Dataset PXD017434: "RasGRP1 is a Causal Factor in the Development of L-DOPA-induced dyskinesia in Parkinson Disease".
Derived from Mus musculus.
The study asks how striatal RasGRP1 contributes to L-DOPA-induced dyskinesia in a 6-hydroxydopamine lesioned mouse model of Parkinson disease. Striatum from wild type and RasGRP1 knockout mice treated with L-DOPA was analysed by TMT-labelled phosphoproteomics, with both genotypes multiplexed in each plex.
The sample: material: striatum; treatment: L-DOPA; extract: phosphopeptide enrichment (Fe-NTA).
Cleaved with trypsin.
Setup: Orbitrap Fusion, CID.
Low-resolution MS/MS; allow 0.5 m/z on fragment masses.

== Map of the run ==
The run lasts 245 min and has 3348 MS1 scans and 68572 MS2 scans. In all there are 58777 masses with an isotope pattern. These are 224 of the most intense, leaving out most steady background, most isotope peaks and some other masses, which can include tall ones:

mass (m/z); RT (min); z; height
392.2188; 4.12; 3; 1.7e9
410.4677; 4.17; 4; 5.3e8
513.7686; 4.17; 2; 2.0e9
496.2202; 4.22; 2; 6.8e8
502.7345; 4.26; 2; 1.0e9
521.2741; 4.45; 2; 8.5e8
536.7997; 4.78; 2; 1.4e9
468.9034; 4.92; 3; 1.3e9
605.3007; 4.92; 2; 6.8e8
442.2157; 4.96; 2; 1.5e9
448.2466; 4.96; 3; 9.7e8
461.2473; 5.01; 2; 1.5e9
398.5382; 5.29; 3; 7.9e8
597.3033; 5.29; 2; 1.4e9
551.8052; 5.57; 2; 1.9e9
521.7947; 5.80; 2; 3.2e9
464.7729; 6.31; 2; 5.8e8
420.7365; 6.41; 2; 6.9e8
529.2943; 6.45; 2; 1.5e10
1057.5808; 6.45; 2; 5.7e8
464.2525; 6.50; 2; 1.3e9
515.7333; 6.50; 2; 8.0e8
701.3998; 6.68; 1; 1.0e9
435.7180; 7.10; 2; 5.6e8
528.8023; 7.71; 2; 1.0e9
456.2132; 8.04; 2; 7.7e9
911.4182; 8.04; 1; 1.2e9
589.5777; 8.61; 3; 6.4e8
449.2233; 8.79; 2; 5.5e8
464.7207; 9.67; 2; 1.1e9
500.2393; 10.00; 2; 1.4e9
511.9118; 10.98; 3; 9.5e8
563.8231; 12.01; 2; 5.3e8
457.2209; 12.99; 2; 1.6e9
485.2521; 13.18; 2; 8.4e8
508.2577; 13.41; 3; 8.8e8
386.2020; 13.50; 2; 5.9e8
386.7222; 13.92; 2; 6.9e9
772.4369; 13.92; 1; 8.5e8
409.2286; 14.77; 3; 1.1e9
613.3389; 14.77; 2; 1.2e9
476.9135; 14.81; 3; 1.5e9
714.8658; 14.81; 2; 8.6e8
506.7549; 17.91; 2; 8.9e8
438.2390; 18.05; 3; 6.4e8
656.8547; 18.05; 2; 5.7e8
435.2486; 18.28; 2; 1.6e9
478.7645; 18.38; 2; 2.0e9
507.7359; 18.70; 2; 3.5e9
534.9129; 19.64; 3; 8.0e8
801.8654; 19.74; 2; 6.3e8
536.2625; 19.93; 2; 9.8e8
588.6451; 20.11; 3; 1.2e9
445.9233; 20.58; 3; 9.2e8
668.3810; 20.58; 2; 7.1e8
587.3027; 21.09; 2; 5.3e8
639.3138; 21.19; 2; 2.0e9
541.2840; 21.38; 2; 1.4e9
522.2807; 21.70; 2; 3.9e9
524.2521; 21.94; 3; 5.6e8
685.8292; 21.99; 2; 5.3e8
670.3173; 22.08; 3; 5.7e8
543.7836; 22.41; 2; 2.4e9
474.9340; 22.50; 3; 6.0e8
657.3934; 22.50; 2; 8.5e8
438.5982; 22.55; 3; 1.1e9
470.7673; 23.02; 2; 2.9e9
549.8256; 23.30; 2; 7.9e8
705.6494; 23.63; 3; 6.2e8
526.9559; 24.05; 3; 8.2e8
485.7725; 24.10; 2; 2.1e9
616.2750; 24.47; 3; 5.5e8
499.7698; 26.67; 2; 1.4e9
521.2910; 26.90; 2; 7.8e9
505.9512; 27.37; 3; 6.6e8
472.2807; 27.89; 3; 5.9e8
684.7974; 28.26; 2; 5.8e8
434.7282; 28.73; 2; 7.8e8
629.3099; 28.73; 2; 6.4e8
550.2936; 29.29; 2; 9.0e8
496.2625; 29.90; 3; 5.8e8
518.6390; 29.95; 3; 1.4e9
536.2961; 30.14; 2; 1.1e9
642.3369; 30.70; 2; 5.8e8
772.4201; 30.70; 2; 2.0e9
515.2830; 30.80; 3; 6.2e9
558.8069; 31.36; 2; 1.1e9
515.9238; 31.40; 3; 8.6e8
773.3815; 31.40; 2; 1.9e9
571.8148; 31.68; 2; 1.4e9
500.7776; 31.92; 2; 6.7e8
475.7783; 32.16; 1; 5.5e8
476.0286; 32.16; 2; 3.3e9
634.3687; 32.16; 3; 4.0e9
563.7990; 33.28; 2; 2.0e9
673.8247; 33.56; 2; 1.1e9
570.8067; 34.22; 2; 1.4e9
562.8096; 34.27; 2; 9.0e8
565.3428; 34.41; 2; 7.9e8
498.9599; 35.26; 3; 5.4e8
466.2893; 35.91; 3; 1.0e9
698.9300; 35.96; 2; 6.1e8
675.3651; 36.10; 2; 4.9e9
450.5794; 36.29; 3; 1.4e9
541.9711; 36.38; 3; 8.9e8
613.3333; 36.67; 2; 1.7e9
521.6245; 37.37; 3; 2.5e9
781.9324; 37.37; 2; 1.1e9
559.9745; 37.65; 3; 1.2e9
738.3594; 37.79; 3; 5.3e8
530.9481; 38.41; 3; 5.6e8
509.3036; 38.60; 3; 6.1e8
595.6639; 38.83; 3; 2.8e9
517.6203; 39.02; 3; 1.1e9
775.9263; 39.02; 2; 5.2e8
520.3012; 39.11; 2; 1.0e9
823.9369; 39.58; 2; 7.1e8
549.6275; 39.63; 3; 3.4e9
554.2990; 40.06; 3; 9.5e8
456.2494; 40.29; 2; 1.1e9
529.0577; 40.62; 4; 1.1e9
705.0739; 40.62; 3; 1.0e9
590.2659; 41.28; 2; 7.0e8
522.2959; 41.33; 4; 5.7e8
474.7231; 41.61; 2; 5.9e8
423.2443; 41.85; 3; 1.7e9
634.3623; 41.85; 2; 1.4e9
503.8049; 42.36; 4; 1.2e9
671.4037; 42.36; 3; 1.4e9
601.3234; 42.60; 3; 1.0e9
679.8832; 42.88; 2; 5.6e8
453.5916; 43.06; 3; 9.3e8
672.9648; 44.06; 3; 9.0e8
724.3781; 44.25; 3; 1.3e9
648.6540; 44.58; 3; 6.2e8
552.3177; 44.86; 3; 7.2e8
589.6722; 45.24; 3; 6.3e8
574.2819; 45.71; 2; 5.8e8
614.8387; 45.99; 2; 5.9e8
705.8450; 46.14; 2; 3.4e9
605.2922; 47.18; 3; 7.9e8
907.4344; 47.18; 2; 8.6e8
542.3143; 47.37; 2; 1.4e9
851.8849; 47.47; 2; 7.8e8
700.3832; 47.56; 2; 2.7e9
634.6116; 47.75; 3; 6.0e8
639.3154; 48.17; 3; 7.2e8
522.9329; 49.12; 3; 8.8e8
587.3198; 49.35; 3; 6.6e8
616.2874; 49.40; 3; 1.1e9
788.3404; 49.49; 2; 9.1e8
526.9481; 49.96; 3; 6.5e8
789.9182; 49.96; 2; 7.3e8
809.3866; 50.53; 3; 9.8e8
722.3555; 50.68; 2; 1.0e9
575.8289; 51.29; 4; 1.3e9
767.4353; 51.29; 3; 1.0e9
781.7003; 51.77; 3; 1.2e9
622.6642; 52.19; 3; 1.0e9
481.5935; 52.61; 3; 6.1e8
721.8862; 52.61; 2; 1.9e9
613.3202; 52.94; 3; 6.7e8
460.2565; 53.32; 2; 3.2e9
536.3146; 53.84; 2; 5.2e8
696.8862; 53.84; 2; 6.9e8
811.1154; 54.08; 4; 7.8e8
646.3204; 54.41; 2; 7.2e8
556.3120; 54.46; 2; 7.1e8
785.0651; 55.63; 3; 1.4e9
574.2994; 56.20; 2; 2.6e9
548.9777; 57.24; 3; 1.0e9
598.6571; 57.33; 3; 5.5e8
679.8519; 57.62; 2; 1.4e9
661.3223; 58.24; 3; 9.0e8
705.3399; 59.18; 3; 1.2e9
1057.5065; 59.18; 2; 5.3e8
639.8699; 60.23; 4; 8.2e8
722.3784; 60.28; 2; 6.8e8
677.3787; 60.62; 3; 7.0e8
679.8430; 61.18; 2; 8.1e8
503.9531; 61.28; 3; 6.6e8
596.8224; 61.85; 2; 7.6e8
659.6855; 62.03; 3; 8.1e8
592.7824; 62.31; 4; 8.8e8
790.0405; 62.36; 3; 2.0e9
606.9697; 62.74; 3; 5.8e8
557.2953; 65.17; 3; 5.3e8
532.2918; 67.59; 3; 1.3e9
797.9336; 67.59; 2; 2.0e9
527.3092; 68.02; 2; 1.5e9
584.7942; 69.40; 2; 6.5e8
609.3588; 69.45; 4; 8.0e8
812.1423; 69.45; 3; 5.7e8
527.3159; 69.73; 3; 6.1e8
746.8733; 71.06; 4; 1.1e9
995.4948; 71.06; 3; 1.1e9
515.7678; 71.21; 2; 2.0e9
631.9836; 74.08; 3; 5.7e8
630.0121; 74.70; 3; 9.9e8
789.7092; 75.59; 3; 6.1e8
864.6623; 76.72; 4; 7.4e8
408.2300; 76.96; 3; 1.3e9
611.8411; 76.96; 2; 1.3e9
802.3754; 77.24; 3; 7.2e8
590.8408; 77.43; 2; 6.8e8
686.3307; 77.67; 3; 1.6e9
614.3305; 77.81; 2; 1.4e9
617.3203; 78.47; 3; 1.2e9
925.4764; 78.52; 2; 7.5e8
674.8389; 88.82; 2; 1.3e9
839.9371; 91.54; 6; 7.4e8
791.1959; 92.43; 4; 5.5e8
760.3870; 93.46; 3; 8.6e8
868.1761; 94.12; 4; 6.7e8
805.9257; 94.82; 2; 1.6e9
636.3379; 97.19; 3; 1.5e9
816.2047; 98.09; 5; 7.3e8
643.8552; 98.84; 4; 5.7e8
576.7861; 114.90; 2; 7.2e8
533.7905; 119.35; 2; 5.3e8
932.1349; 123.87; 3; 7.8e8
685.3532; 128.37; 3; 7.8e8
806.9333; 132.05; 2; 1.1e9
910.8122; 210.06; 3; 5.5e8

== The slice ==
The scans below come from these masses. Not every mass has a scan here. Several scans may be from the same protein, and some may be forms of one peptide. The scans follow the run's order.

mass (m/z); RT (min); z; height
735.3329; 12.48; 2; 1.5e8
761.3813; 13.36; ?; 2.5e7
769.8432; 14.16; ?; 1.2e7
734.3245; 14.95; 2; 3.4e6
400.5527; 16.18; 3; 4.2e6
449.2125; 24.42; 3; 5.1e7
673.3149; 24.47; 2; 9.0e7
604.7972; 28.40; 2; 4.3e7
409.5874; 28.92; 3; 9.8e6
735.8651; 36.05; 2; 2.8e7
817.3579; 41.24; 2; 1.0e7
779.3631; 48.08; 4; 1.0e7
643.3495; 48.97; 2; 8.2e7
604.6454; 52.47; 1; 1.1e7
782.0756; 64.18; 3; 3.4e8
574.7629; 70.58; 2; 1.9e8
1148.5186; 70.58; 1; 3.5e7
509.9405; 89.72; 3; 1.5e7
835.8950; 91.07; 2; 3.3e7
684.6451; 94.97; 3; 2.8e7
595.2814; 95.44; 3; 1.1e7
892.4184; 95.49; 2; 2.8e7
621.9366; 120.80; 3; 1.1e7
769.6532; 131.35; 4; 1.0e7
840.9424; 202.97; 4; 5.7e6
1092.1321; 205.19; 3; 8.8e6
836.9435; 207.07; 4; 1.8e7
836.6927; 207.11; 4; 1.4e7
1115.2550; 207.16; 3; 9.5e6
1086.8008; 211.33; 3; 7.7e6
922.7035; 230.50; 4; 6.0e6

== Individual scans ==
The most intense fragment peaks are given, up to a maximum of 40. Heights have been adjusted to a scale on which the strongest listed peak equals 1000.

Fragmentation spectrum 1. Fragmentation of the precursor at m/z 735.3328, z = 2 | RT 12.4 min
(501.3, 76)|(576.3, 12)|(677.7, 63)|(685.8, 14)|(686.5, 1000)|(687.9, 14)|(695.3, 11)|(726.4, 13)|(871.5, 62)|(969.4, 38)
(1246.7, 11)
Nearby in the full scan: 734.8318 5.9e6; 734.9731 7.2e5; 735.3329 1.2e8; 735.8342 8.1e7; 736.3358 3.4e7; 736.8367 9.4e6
Call: (tmt)-RDPS(ph)EGEASGR
How sure: 0.55
Matched peaks:
precursor-98^2	686.5
y9-98	871.5
y9	969.4

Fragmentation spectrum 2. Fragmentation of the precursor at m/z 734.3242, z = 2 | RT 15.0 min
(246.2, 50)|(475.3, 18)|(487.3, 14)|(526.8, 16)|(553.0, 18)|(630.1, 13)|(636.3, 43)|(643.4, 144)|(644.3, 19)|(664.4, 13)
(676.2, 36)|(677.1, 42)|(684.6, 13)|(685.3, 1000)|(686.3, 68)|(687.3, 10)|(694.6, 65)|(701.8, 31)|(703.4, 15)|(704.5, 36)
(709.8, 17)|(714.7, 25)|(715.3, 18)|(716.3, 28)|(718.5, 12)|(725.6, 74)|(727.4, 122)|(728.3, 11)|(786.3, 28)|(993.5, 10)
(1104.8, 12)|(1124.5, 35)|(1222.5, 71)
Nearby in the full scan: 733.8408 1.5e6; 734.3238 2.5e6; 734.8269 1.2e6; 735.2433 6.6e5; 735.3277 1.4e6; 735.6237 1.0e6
Call: (tmt)-QENGS(ph)PAGGDAR
How sure: 0.90
Matched peaks:
precursor-98^2	685.3
y7	643.4
b5-98	727.4
b10	1222.5
y2	246.2
b10-98	1124.5
y7 iso1	644.3
y5	475.3
b2	487.3
b5-98 iso1	728.3
b7	993.5

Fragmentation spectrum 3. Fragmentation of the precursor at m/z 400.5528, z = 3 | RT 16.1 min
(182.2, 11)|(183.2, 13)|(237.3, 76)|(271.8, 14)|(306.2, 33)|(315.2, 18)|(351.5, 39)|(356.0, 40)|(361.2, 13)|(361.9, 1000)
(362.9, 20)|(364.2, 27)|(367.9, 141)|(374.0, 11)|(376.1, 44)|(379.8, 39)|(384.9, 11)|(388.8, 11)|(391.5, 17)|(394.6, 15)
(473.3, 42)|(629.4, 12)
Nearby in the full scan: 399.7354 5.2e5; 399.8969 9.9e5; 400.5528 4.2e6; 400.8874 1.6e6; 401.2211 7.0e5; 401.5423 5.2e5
Call: (tmt)-VSGPSS(ph)K(tmt)
How sure: 0.45
Lower-ranked matches: (tmt)-VSGPS(ph)SK(tmt) - 0.25
Matched peaks (top candidate):
precursor-98^3	367.9
y1	376.1
b3	473.3
y4-98	629.4

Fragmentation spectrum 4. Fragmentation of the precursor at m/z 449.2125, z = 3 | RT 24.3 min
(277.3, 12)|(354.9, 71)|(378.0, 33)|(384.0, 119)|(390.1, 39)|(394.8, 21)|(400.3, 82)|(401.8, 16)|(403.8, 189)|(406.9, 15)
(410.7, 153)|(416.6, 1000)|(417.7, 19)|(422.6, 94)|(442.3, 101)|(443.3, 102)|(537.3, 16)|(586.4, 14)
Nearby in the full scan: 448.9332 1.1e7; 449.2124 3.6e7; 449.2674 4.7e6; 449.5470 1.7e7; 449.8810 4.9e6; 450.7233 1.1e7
Call: (tmt)-S(ph)RPSS(ph)PAVR
How sure: 0.55
Lower-ranked matches: (tmt)-SRPS(ph)S(ph)PAVR - 0.30; (tmt)-S(ph)RPS(ph)SPAVR - 0.05
Matched peaks (top candidate):
precursor-98^3	416.6
b5-98^2	403.8
precursor-18^3	443.3
y4	442.3

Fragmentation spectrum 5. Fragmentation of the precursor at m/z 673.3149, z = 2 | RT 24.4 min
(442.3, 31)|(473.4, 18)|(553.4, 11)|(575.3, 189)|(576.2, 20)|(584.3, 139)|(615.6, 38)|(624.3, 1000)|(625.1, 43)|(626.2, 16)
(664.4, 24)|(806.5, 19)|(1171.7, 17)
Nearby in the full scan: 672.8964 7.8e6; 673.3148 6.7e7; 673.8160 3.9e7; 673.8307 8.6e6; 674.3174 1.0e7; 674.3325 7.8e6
Call: (tmt)-SRPS(ph)S(ph)PAVR
How sure: 0.70
Lower-ranked matches: (tmt)-S(ph)RPSS(ph)PAVR - 0.15
Matched peaks (top candidate):
precursor-98^2	624.3
y4	442.3
precursor-18^2	664.4
b5-98	806.5
b2	473.4
b8	1171.7
b3-17	553.4

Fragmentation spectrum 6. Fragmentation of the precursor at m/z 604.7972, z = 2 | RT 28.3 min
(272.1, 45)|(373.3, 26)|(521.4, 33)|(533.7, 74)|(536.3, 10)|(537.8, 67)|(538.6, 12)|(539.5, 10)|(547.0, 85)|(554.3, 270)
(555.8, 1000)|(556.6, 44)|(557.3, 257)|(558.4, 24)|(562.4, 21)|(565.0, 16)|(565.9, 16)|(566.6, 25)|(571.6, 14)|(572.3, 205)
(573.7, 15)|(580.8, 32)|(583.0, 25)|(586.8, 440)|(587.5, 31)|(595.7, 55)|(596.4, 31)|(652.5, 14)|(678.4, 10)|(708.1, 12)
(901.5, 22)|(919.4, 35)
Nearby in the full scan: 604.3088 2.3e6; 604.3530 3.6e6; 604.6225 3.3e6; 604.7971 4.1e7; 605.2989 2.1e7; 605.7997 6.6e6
Call: (tmt)-GPTS(ph)PSTPR
How sure: 0.70
Lower-ranked matches: (tmt)-GPT(ph)SPSTPR - 0.15
Matched peaks (top candidate):
precursor-98^2	555.8
b4-98	554.3
y5	557.3
y2	272.1
b7-18	919.4
y3	373.3
y5 iso1	558.4

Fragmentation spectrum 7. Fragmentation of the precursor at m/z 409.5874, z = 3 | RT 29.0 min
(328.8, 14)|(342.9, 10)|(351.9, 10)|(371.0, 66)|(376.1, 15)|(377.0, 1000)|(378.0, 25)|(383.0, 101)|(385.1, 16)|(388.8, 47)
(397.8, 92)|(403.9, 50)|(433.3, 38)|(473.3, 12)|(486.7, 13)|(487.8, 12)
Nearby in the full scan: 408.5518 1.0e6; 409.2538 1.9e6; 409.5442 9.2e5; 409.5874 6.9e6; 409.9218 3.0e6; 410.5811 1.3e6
Call: unidentified

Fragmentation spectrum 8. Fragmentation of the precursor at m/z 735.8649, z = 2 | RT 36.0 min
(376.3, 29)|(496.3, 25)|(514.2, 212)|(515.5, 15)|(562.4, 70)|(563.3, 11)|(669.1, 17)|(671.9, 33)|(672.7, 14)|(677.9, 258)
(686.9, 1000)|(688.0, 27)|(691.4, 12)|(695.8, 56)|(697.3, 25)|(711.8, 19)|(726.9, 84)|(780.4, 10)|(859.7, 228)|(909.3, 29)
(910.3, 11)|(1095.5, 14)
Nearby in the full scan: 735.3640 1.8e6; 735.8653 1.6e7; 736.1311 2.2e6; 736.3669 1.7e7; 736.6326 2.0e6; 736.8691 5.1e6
Call: (tmt)-GASS(ph)PAEGEK(tmt)
How sure: 0.75
Lower-ranked matches: (tmt)-GAS(ph)SPAEGEK(tmt) - 0.15
Matched peaks (top candidate):
precursor-98^2	686.9
b4-98	514.2
precursor-18^2	726.9
y3	562.4
y1	376.3
b7	909.3
b7 iso1	910.3
y3 iso1	563.3
b6	780.4

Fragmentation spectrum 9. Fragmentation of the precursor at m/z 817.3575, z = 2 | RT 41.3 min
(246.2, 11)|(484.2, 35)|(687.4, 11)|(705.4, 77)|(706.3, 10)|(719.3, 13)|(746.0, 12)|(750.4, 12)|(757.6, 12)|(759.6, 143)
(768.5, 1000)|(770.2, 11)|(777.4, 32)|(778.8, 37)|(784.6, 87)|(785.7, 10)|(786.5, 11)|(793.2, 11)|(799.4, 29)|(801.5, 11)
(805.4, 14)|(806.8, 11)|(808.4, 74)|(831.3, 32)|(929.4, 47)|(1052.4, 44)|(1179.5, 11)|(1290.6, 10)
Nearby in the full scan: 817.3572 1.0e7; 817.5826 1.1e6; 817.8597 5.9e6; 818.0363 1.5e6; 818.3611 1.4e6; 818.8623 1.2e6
Call: (tmt)-QGS(ph)TMDGTTAEAR
How sure: 0.75
Matched peaks:
precursor-98^2	768.5
y7	705.4
precursor-18^2	808.4
b6	929.4
y10	1052.4
b3-98	484.2
b6-98	831.3
y2	246.2
y7 iso1	706.3
b11-98	1290.6

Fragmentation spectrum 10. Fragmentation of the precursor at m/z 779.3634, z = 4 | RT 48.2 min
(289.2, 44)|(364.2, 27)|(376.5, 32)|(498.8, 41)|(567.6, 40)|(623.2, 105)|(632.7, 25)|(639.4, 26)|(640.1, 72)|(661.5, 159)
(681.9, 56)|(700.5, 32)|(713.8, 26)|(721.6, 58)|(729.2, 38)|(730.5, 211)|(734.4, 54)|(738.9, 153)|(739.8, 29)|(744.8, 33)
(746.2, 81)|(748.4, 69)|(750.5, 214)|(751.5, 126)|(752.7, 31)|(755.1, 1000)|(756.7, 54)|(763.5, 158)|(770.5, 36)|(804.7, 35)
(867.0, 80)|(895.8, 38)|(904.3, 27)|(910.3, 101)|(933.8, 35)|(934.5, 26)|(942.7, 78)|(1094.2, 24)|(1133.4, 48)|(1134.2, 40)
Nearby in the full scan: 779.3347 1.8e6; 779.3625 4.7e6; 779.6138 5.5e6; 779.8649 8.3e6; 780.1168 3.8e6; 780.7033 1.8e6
Call: unknown

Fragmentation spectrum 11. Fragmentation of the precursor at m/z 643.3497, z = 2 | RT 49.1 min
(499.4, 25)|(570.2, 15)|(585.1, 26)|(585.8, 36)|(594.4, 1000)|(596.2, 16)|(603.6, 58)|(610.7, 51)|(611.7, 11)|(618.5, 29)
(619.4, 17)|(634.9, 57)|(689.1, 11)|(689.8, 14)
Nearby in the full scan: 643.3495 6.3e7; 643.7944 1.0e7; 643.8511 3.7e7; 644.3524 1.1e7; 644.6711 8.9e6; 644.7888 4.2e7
Call: (tmt)-SIS(ph)ANQK(tmt)
How sure: 0.50
Lower-ranked matches: (tmt)-S(ph)ISANQK(tmt) - 0.40
Matched peaks (top candidate):
precursor-98^2	594.4
y3	618.5
b3-98	499.4

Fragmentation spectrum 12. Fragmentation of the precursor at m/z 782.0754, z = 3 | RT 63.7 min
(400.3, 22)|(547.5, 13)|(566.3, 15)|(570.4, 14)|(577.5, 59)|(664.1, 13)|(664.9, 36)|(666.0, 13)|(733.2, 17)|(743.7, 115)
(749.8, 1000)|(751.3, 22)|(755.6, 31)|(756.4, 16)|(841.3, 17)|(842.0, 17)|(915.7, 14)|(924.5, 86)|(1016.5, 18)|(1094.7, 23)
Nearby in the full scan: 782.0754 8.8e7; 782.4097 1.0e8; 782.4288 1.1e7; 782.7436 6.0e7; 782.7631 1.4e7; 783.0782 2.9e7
Call: unknown

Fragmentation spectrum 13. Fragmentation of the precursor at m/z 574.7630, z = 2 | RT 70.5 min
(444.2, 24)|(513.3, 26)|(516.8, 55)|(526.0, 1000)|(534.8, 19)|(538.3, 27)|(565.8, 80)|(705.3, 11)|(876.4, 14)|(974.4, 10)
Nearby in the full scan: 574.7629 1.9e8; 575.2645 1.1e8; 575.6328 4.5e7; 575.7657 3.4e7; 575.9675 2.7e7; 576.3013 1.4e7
Call: (tmt)-VDS(ph)FTDR
How sure: 0.95
Matched peaks:
precursor-98^2	526.0
precursor-18^2	565.8
y4	538.3
b3-98	513.3
b2	444.2
b6-98	876.4
b6	974.4

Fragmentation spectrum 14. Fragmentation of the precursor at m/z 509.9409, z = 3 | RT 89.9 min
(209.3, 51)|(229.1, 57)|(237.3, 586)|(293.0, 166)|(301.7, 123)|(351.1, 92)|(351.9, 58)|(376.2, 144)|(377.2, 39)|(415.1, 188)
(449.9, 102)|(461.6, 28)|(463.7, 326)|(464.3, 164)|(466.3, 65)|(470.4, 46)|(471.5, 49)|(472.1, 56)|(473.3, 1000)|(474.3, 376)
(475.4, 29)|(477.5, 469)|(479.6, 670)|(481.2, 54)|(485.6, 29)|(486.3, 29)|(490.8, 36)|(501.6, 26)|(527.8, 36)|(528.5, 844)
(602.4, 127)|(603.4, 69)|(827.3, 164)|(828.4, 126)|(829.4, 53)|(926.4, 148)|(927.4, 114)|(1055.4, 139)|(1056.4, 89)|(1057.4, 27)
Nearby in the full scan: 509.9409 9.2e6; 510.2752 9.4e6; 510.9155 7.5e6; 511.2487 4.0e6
Call: (tmt)-SLS(ph)TEVEPK(tmt)
How sure: 0.60
Lower-ranked matches: (tmt)-S(ph)LSTEVEPK(tmt) - 0.30; (tmt)-SLST(ph)EVEPK(tmt) - 0.10
Matched peaks (top candidate):
y2	473.3
b7^2	528.5
b7-98^2	479.6
y2^2	237.3
precursor-98^3	477.5
y2 iso1	474.3
b6^2	463.7
b5	827.3
b6	926.4
y1	376.2
b7	1055.4
y3	602.4
y3^2	301.7
y4^2	351.1
b7 iso1	1056.4
y6^2	466.3
y1 iso1	377.2
b8-98^2	527.8

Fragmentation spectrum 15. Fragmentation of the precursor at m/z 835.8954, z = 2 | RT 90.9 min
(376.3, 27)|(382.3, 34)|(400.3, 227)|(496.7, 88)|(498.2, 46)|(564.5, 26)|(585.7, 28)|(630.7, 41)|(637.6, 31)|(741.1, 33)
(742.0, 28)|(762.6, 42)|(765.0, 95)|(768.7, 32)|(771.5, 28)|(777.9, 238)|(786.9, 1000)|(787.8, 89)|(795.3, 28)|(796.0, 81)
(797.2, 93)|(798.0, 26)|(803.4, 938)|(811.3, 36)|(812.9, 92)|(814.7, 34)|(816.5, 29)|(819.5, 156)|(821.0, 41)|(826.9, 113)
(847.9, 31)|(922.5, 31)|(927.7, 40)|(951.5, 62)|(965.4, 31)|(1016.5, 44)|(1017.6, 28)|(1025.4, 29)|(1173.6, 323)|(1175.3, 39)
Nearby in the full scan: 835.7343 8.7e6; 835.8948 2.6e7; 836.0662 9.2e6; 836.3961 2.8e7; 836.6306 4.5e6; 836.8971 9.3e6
Call: (tmt)-TS(ph)PQELSEEVSR
How sure: 0.80
Lower-ranked matches: (tmt)-T(ph)SPQELSEEVSR - 0.05
Matched peaks (top candidate):
precursor-98^2	786.9
y10	1173.6
b2-98	400.3
y7	819.5
precursor-18^2	826.9
b2	498.2
b6	965.4

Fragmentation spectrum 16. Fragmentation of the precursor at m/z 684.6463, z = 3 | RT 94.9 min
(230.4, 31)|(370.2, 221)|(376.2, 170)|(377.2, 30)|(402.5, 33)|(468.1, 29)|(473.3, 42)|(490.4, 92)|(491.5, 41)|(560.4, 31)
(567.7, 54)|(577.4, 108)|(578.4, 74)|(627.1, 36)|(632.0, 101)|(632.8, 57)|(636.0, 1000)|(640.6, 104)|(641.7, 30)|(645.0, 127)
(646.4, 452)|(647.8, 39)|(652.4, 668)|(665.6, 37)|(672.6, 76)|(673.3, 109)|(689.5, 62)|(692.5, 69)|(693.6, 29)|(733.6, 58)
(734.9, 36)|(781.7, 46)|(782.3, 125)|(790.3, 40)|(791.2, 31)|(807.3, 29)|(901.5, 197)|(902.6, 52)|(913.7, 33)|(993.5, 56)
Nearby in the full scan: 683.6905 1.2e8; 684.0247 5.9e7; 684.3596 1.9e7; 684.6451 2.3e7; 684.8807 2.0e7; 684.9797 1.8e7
Call: (tmt)-YNLDAS(ph)EEEDSNK(tmt)
How sure: 0.95
Matched peaks:
precursor-98^3	652.4
y1	376.2
y3	577.4
b9-98^2	632.0
y2	490.4
y4	692.5
b10-98^2	689.5
y2-17	473.3
y2 iso1	491.5
y3-17	560.4
y1 iso1	377.2
y4 iso1	693.6

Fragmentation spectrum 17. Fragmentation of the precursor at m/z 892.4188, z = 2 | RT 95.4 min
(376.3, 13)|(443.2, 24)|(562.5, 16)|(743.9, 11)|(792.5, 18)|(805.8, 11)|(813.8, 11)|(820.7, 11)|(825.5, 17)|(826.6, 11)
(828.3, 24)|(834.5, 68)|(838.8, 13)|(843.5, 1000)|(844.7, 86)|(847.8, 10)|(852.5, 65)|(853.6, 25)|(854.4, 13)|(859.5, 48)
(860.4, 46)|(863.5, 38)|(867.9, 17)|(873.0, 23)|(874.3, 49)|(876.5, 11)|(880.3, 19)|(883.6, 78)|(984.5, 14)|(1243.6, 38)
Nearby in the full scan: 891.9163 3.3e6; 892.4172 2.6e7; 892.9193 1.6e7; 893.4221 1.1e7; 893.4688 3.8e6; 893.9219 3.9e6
Call: (tmt)-S(ph)GSGYEGSTSWK(tmt)
How sure: 0.35
Lower-ranked matches: (tmt)-SGS(ph)GYEGSTSWK(tmt) - 0.30; (tmt)-SGSGYEGS(ph)TSWK(tmt) - 0.10; (tmt)-SGSGYEGSTS(ph)WK(tmt) - 0.05
Matched peaks (top candidate):
precursor-98^2	843.5
precursor-18^2	883.6
y9	1243.6
b3-98	443.2
b6-98	792.5
y1	376.3

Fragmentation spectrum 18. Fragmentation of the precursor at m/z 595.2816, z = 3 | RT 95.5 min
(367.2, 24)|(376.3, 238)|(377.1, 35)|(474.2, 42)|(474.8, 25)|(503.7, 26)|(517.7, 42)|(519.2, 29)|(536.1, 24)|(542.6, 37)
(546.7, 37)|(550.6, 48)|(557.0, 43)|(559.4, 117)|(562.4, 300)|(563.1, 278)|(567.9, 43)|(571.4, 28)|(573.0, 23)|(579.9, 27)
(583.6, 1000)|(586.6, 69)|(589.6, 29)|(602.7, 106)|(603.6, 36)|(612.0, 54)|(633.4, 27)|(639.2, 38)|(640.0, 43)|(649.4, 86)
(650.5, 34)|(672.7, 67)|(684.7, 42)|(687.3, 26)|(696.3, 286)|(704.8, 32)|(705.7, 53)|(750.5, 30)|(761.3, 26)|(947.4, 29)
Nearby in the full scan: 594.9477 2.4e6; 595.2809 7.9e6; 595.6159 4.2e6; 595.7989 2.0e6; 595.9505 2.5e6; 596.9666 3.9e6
Call: (tmt)-SGSGY(ph)EGSTSWK(tmt)
How sure: 0.60
Lower-ranked matches: (tmt)-SGS(ph)GYEGSTSWK(tmt) - 0.25; (tmt)-S(ph)GSGYEGSTSWK(tmt) - 0.15
Matched peaks (top candidate):
y2	562.4
b11-18^2 or b11-17^2	696.3
y1	376.3
b9-18^2	559.4
b10-18^2	602.7
y3	649.4
y1 iso1	377.1
y3 iso1	650.5
y4	750.5
b7	947.4
b5	761.3

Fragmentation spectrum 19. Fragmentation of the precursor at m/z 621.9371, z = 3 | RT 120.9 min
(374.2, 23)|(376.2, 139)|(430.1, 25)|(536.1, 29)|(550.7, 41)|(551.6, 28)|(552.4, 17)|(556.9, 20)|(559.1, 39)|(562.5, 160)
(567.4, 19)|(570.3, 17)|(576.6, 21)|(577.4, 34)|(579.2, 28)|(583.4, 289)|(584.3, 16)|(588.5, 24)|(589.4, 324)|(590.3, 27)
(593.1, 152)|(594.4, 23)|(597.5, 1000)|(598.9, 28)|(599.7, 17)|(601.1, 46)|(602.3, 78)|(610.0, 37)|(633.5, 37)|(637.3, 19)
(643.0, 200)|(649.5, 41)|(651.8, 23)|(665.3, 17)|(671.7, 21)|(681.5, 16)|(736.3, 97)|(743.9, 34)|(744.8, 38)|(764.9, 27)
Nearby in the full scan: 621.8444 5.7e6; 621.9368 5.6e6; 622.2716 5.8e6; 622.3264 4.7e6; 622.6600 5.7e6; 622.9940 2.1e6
Call: (tmt)-SGS(ph)GYEGS(ph)TSWK(tmt)
How sure: 0.25
Lower-ranked matches: (tmt)-SGSGY(ph)EGS(ph)TSWK(tmt) - 0.20; (tmt)-SGSGYEGS(ph)T(ph)SWK(tmt) - 0.15; (tmt)-SGS(ph)GYEGST(ph)SWK(tmt) - 0.10
Matched peaks (top candidate):
precursor-98^3	589.4
b10-18^2	643.0
y2	562.5
y1	376.2
y3	649.5
b2	374.2

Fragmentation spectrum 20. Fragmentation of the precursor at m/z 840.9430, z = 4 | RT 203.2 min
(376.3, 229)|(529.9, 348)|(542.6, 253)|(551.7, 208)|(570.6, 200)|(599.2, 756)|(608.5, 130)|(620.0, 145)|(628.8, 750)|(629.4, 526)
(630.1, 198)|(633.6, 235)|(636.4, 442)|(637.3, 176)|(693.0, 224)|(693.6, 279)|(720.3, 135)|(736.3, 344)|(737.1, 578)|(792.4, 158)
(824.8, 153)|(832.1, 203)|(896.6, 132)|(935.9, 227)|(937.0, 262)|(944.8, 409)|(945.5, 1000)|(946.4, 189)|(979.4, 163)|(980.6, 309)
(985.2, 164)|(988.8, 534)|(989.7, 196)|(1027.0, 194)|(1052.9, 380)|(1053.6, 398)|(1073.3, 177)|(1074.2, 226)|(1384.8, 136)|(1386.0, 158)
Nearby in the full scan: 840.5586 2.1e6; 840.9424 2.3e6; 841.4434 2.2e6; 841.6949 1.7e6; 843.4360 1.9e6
Call: (tmt)-ETEALLQSIGISPEPPLVPTPM(ox)SPSS(ph)K(tmt) picked at isotope +1
How sure: 0.30
Lower-ranked matches: (tmt)-ETEALLQSIGISPEPPLVPTPM(ox)SPS(ph)SK(tmt) picked at isotope +1 - 0.30; (tmt)-ETEALLQSIGISPEPPLVPTPM(ox)S(ph)PSSK(tmt) picked at isotope +1 - 0.25
Matched peaks (top candidate):
y9^2	628.8
y16^2	988.8
y4-98 or y10-98^2	629.4
b10^2	636.4
y15^2	944.8
b18^2	1052.9
y7^2	529.9
y1	376.3
y15-18^2	935.9
b11^2	693.0
y13^2	832.1
b11	1384.8
y14^2	896.6

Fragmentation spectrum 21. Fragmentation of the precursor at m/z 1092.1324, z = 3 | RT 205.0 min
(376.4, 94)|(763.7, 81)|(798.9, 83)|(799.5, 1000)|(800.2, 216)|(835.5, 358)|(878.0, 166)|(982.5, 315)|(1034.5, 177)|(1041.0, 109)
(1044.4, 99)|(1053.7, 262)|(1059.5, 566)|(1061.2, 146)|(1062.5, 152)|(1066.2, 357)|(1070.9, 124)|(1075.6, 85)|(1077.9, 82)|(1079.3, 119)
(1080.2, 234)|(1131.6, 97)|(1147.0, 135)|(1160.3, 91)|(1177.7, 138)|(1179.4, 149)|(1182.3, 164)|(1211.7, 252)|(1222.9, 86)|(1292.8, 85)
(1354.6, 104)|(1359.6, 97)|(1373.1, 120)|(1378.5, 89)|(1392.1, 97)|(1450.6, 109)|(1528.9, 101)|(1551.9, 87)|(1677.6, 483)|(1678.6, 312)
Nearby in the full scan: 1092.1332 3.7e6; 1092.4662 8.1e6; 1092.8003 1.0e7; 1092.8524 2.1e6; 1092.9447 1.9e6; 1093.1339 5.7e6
Call: (ac)-M(ox)EDSMDMDMS(ph)PLRPQNYLFGC(cam)ELK(tmt)
How sure: 0.30
Lower-ranked matches: (ac)-MEDSMDM(ox)DMS(ph)PLRPQNYLFGC(cam)ELK(tmt) - 0.30; (ac)-MEDSM(ox)DMDMS(ph)PLRPQNYLFGC(cam)ELK(tmt) - 0.25
Matched peaks (top candidate):
y11^2	799.5
precursor-98^3	1059.5
b13	1677.6
y5	835.5
y15^2	1066.2
y6	982.5
b13 iso1	1678.6
b19-18^2	1211.7
b18^2	1147.0
y9-18	1354.6
y16^2	1131.6
y1	376.4

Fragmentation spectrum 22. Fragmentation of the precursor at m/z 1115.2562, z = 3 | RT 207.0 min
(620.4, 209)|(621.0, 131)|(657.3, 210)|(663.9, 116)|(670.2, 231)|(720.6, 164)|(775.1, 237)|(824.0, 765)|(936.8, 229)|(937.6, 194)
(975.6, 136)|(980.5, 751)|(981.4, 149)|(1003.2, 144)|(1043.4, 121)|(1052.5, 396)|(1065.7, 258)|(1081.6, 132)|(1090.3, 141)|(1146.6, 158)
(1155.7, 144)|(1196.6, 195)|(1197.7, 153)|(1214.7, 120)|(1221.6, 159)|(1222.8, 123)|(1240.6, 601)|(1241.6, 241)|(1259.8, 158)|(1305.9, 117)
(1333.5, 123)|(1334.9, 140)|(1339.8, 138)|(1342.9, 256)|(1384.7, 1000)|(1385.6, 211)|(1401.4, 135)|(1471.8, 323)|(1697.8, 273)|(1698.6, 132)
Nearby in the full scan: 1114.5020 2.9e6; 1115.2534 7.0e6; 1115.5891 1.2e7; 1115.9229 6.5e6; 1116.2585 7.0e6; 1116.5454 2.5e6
Call: (tmt)-ETEALLQSIGISPEPPLVPTPMS(ph)PSSK(tmt)
How sure: 0.55
Lower-ranked matches: (tmt)-ETEALLQSIGISPEPPLVPT(ph)PMSPSSK(tmt) - 0.15; (tmt)-ETEALLQSIGISPEPPLVPTPMSPSS(ph)K(tmt) - 0.10; (tmt)-ETEALLQSIGISPEPPLVPTPMSPS(ph)SK(tmt) - 0.05
Matched peaks (top candidate):
b11	1384.7
y13^2	824.0
y16^2	980.5
y9	1240.6
b18^2	1052.5
b12	1471.8
b14	1697.8
y18^2	1065.7
y23^2	1342.9
y13-98^2	775.1
y10^2	670.2
y15^2	936.8
b11 iso1	1385.6
b9-18	1196.6
b9-18 iso1	1197.7
b17^2	1003.2
y10	1339.8
b9	1214.7

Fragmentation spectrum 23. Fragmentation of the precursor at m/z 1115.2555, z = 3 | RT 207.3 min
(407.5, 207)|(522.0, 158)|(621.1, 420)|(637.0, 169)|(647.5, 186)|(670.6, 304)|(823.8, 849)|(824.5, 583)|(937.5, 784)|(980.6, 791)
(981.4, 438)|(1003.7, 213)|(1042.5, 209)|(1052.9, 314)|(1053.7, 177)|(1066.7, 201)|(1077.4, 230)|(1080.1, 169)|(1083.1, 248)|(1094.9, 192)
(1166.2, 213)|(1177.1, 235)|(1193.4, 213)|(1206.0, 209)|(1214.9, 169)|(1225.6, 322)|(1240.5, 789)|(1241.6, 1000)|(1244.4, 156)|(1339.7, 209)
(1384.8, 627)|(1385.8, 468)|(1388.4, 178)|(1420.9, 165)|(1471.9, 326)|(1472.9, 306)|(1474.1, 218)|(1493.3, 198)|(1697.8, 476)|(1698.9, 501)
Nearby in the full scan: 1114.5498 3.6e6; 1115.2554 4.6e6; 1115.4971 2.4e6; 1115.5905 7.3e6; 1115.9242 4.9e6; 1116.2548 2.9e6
Call: (tmt)-ETEALLQSIGISPEPPLVPTPMS(ph)PSSK(tmt)
How sure: 0.85
Matched peaks:
y10-98	1241.6
y13^2	823.8
y16^2	980.6
y9	1240.5
b11	1384.8
b14 iso1	1698.9
b14	1697.8
b11 iso1	1385.8
y9^2	621.1
b12	1471.9
b18^2	1052.9
b12 iso1	1472.9
y10^2	670.6
y7	1042.5
y10	1339.7
y26^2	1493.3
y4	647.5
b9	1214.9
y7^2	522.0

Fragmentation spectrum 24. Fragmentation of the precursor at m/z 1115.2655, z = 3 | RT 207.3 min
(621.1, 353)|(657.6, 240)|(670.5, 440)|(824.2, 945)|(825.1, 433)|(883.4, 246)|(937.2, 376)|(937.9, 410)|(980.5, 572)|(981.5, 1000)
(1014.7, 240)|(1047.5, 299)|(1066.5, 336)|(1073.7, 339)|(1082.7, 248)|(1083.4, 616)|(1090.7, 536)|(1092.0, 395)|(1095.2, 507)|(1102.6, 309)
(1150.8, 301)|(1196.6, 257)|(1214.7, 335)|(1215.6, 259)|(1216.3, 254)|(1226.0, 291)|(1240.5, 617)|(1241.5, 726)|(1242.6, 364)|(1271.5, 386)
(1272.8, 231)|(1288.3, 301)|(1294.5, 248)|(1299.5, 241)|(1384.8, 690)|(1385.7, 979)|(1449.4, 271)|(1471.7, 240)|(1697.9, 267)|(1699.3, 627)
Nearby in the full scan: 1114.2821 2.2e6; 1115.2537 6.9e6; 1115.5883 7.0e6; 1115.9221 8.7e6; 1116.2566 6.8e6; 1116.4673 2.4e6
Call: (tmt)-ETEALLQSIGISPEPPLVPTPMS(ph)PSSK(tmt)
How sure: 0.45
Lower-ranked matches: (tmt)-ETEALLQSIGISPEPPLVPT(ph)PMSPSSK(tmt) - 0.10; (tmt)-ETEALLQSIGISPEPPLVPTPMSPSS(ph)K(tmt) - 0.05; (tmt)-ETEALLQSIGISPEPPLVPTPMSPS(ph)SK(tmt) - 0.05
Matched peaks (top candidate):
y13^2	824.2
y10-98	1241.5
b11	1384.8
y9	1240.5
y16^2	980.5
y10^2	670.5
b10	1271.5
y15^2	937.2
y10-98 iso1	1242.6
b9	1214.7
b14	1697.9
b9 iso1	1215.6
b9-18	1196.6
precursor-98^3	1082.7
b7	1014.7
b12	1471.7

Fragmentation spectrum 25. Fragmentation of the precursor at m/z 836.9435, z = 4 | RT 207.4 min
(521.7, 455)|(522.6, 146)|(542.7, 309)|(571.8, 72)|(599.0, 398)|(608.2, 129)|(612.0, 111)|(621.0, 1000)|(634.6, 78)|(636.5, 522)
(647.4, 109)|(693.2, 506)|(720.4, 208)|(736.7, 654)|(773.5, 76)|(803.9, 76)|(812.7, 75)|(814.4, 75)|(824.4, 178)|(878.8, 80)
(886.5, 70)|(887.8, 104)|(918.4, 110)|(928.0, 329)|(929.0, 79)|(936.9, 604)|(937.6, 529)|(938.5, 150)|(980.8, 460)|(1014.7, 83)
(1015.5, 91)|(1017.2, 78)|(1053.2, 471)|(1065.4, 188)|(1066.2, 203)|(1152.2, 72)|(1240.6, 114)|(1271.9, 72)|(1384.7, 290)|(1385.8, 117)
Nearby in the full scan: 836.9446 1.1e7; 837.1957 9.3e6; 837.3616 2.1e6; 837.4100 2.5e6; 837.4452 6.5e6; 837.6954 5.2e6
Call: (tmt)-ETEALLQSIGISPEPPLVPTPMS(ph)PSSK(tmt) picked at isotope +1
How sure: 0.85
Lower-ranked matches: (tmt)-ETEALLQSIGISPEPPLVPTPMSPSS(ph)K(tmt) picked at isotope +1 - 0.05
Matched peaks (top candidate):
y9^2	621.0
y15^2	936.9
b10^2	636.5
y16^2	980.8
y7^2	521.7
b11	1384.7
y18^2	1065.4
y13^2	824.4
b9^2	608.2
b11 iso1	1385.8
y9	1240.6
y4	647.4
b7	1014.7
b5	773.5
y5	814.4
y9-98^2	571.8
b10	1271.9
b6	886.5

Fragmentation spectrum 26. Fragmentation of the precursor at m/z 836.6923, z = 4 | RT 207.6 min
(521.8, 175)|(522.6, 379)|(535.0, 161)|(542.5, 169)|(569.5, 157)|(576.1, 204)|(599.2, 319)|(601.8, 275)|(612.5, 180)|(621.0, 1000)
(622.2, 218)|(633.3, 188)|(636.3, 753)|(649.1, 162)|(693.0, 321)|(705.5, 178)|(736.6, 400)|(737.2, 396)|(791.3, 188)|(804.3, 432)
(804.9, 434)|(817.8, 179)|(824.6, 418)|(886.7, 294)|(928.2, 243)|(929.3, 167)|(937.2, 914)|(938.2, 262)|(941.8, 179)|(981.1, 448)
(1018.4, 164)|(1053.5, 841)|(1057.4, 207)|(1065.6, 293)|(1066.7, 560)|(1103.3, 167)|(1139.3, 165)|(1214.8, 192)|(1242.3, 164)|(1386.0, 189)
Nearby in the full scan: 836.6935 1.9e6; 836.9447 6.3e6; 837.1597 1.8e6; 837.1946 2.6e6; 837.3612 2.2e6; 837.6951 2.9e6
Call: (tmt)-ETEALLQSIGISPEPPLVPTPMS(ph)PSSK(tmt)
How sure: 0.30
Lower-ranked matches: (tmt)-ETEALLQSIGISPEPPLVPTPMSPSS(ph)K(tmt) - 0.15; (tmt)-ETEALLQSIGISPEPPLVPTPMSPS(ph)SK(tmt) - 0.10
Matched peaks (top candidate):
y9^2	621.0
y15^2	937.2
b12^2	736.6
b6	886.7
y18^2	1065.6
b9	1214.8
y7^2	521.8

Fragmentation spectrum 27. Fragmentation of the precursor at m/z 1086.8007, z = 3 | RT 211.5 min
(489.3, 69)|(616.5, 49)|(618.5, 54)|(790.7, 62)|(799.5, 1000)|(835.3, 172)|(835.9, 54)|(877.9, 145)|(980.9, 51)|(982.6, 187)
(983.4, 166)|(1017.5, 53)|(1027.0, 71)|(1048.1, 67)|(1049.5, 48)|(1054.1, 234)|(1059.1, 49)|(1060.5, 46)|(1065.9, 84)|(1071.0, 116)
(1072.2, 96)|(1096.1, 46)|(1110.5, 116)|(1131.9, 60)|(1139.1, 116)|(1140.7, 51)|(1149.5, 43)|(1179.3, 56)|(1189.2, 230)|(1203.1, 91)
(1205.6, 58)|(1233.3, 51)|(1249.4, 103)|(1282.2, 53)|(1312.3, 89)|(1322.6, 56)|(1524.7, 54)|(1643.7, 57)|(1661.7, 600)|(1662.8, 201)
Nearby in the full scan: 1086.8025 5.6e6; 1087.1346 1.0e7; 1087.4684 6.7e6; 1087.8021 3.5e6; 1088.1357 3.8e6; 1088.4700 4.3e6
Call: (ac)-MEDSMDMDMS(ph)PLRPQNYLFGC(cam)ELK(tmt)
How sure: 0.99
Matched peaks:
y11^2	799.5
b13	1661.7
precursor-98^3	1054.1
y17^2	1189.2
b13 iso1	1662.8
y6	982.6
y5	835.3
y12^2	877.9
b18^2	1139.1
y15^2	1065.9
y2	489.3
y16^2	1131.9
y18-98^2	1205.6
b13-18	1643.7
y3	618.5
y15-98^2	1017.5

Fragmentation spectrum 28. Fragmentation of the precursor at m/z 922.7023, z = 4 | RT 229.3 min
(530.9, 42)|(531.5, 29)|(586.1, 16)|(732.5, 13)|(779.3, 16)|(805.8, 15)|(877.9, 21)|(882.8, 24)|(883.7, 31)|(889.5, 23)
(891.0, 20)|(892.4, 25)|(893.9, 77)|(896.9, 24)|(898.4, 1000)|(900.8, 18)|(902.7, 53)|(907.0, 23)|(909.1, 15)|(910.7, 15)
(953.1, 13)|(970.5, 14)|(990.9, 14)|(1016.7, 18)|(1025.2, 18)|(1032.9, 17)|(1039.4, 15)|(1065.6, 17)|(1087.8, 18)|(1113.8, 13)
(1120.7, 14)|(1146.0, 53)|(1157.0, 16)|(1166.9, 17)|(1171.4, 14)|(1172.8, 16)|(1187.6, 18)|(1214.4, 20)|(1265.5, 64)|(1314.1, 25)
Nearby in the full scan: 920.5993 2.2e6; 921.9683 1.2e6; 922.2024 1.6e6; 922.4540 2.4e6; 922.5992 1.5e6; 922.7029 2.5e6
Call: unknown

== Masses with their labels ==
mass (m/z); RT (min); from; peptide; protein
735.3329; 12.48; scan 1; (tmt)-RDPS(ph)EGEASGR (uncertain); Mark1, if the peptide is right
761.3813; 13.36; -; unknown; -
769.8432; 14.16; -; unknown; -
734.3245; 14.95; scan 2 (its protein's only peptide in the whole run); (tmt)-QENGS(ph)PAGGDAR; Lpgat1 (rests on one peptide)
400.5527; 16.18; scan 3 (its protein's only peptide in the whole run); (tmt)-VSGPSS(ph)K(tmt) (only a guess); Vmn1r77, if the peptide is right (rests on one peptide)
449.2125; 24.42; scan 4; (tmt)-S(ph)RPSS(ph)PAVR (site uncertain); Zranb2
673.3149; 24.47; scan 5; (tmt)-SRPS(ph)S(ph)PAVR (site uncertain); Zranb2
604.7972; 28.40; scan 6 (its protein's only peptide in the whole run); (tmt)-GPTS(ph)PSTPR (site uncertain); Npdc1 (rests on one peptide)
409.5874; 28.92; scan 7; unknown; -
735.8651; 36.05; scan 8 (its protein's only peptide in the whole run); (tmt)-GASS(ph)PAEGEK(tmt) (site uncertain); Kcnq3 (rests on one peptide)
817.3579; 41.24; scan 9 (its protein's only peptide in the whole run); (tmt)-QGS(ph)TMDGTTAEAR (uncertain); Pdpk1, if the peptide is right (rests on one peptide)
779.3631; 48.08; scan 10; unknown; -
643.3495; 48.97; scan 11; (tmt)-SIS(ph)ANQK(tmt) (site uncertain); Mark1
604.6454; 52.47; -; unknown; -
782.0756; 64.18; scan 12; unknown; -
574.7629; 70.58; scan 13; (tmt)-VDS(ph)FTDR; Ppm1e
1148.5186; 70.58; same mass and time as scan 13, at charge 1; (tmt)-VDS(ph)FTDR; Ppm1e
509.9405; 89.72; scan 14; (tmt)-SLS(ph)TEVEPK(tmt) (site uncertain); Tex2
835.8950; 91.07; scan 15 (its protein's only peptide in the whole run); (tmt)-TS(ph)PQELSEEVSR (site uncertain); Nedd4l (rests on one peptide)
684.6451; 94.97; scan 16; (tmt)-YNLDAS(ph)EEEDSNK(tmt); Zranb2
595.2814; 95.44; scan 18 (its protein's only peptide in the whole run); (tmt)-SGSGY(ph)EGSTSWK(tmt) (site uncertain); Clec2l (rests on one peptide)
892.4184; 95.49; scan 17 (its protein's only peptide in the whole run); (tmt)-S(ph)GSGYEGSTSWK(tmt) (site uncertain); Clec2l (rests on one peptide)
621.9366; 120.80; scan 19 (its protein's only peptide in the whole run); (tmt)-SGS(ph)GYEGS(ph)TSWK(tmt) (only a guess); Clec2l, if the peptide is right (rests on one peptide)
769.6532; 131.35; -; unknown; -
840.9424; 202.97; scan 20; (tmt)-ETEALLQSIGISPEPPLVPTPM(ox)SPSS(ph)K(tmt) picked at isotope +1 (site uncertain); Dync1i1
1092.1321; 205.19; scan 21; (ac)-M(ox)EDSMDMDMS(ph)PLRPQNYLFGC(cam)ELK(tmt) (site uncertain); Npm1
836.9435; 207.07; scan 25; (tmt)-ETEALLQSIGISPEPPLVPTPMS(ph)PSSK(tmt) picked at isotope +1 (site uncertain); Dync1i1
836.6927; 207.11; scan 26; (tmt)-ETEALLQSIGISPEPPLVPTPMS(ph)PSSK(tmt) (only a guess); Dync1i1, if the peptide is right
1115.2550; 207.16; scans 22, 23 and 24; (tmt)-ETEALLQSIGISPEPPLVPTPMS(ph)PSSK(tmt); Dync1i1
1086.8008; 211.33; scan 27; (ac)-MEDSMDMDMS(ph)PLRPQNYLFGC(cam)ELK(tmt); Npm1
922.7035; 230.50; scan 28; unknown; -

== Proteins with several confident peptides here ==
- Scans 4, 5 and 16: 2 peptides of Zinc finger Ran-binding domain-containing protein 2 (Zranb2, Q9R020). These scans cover residues 183-195 and 290-298 of its 330 residues.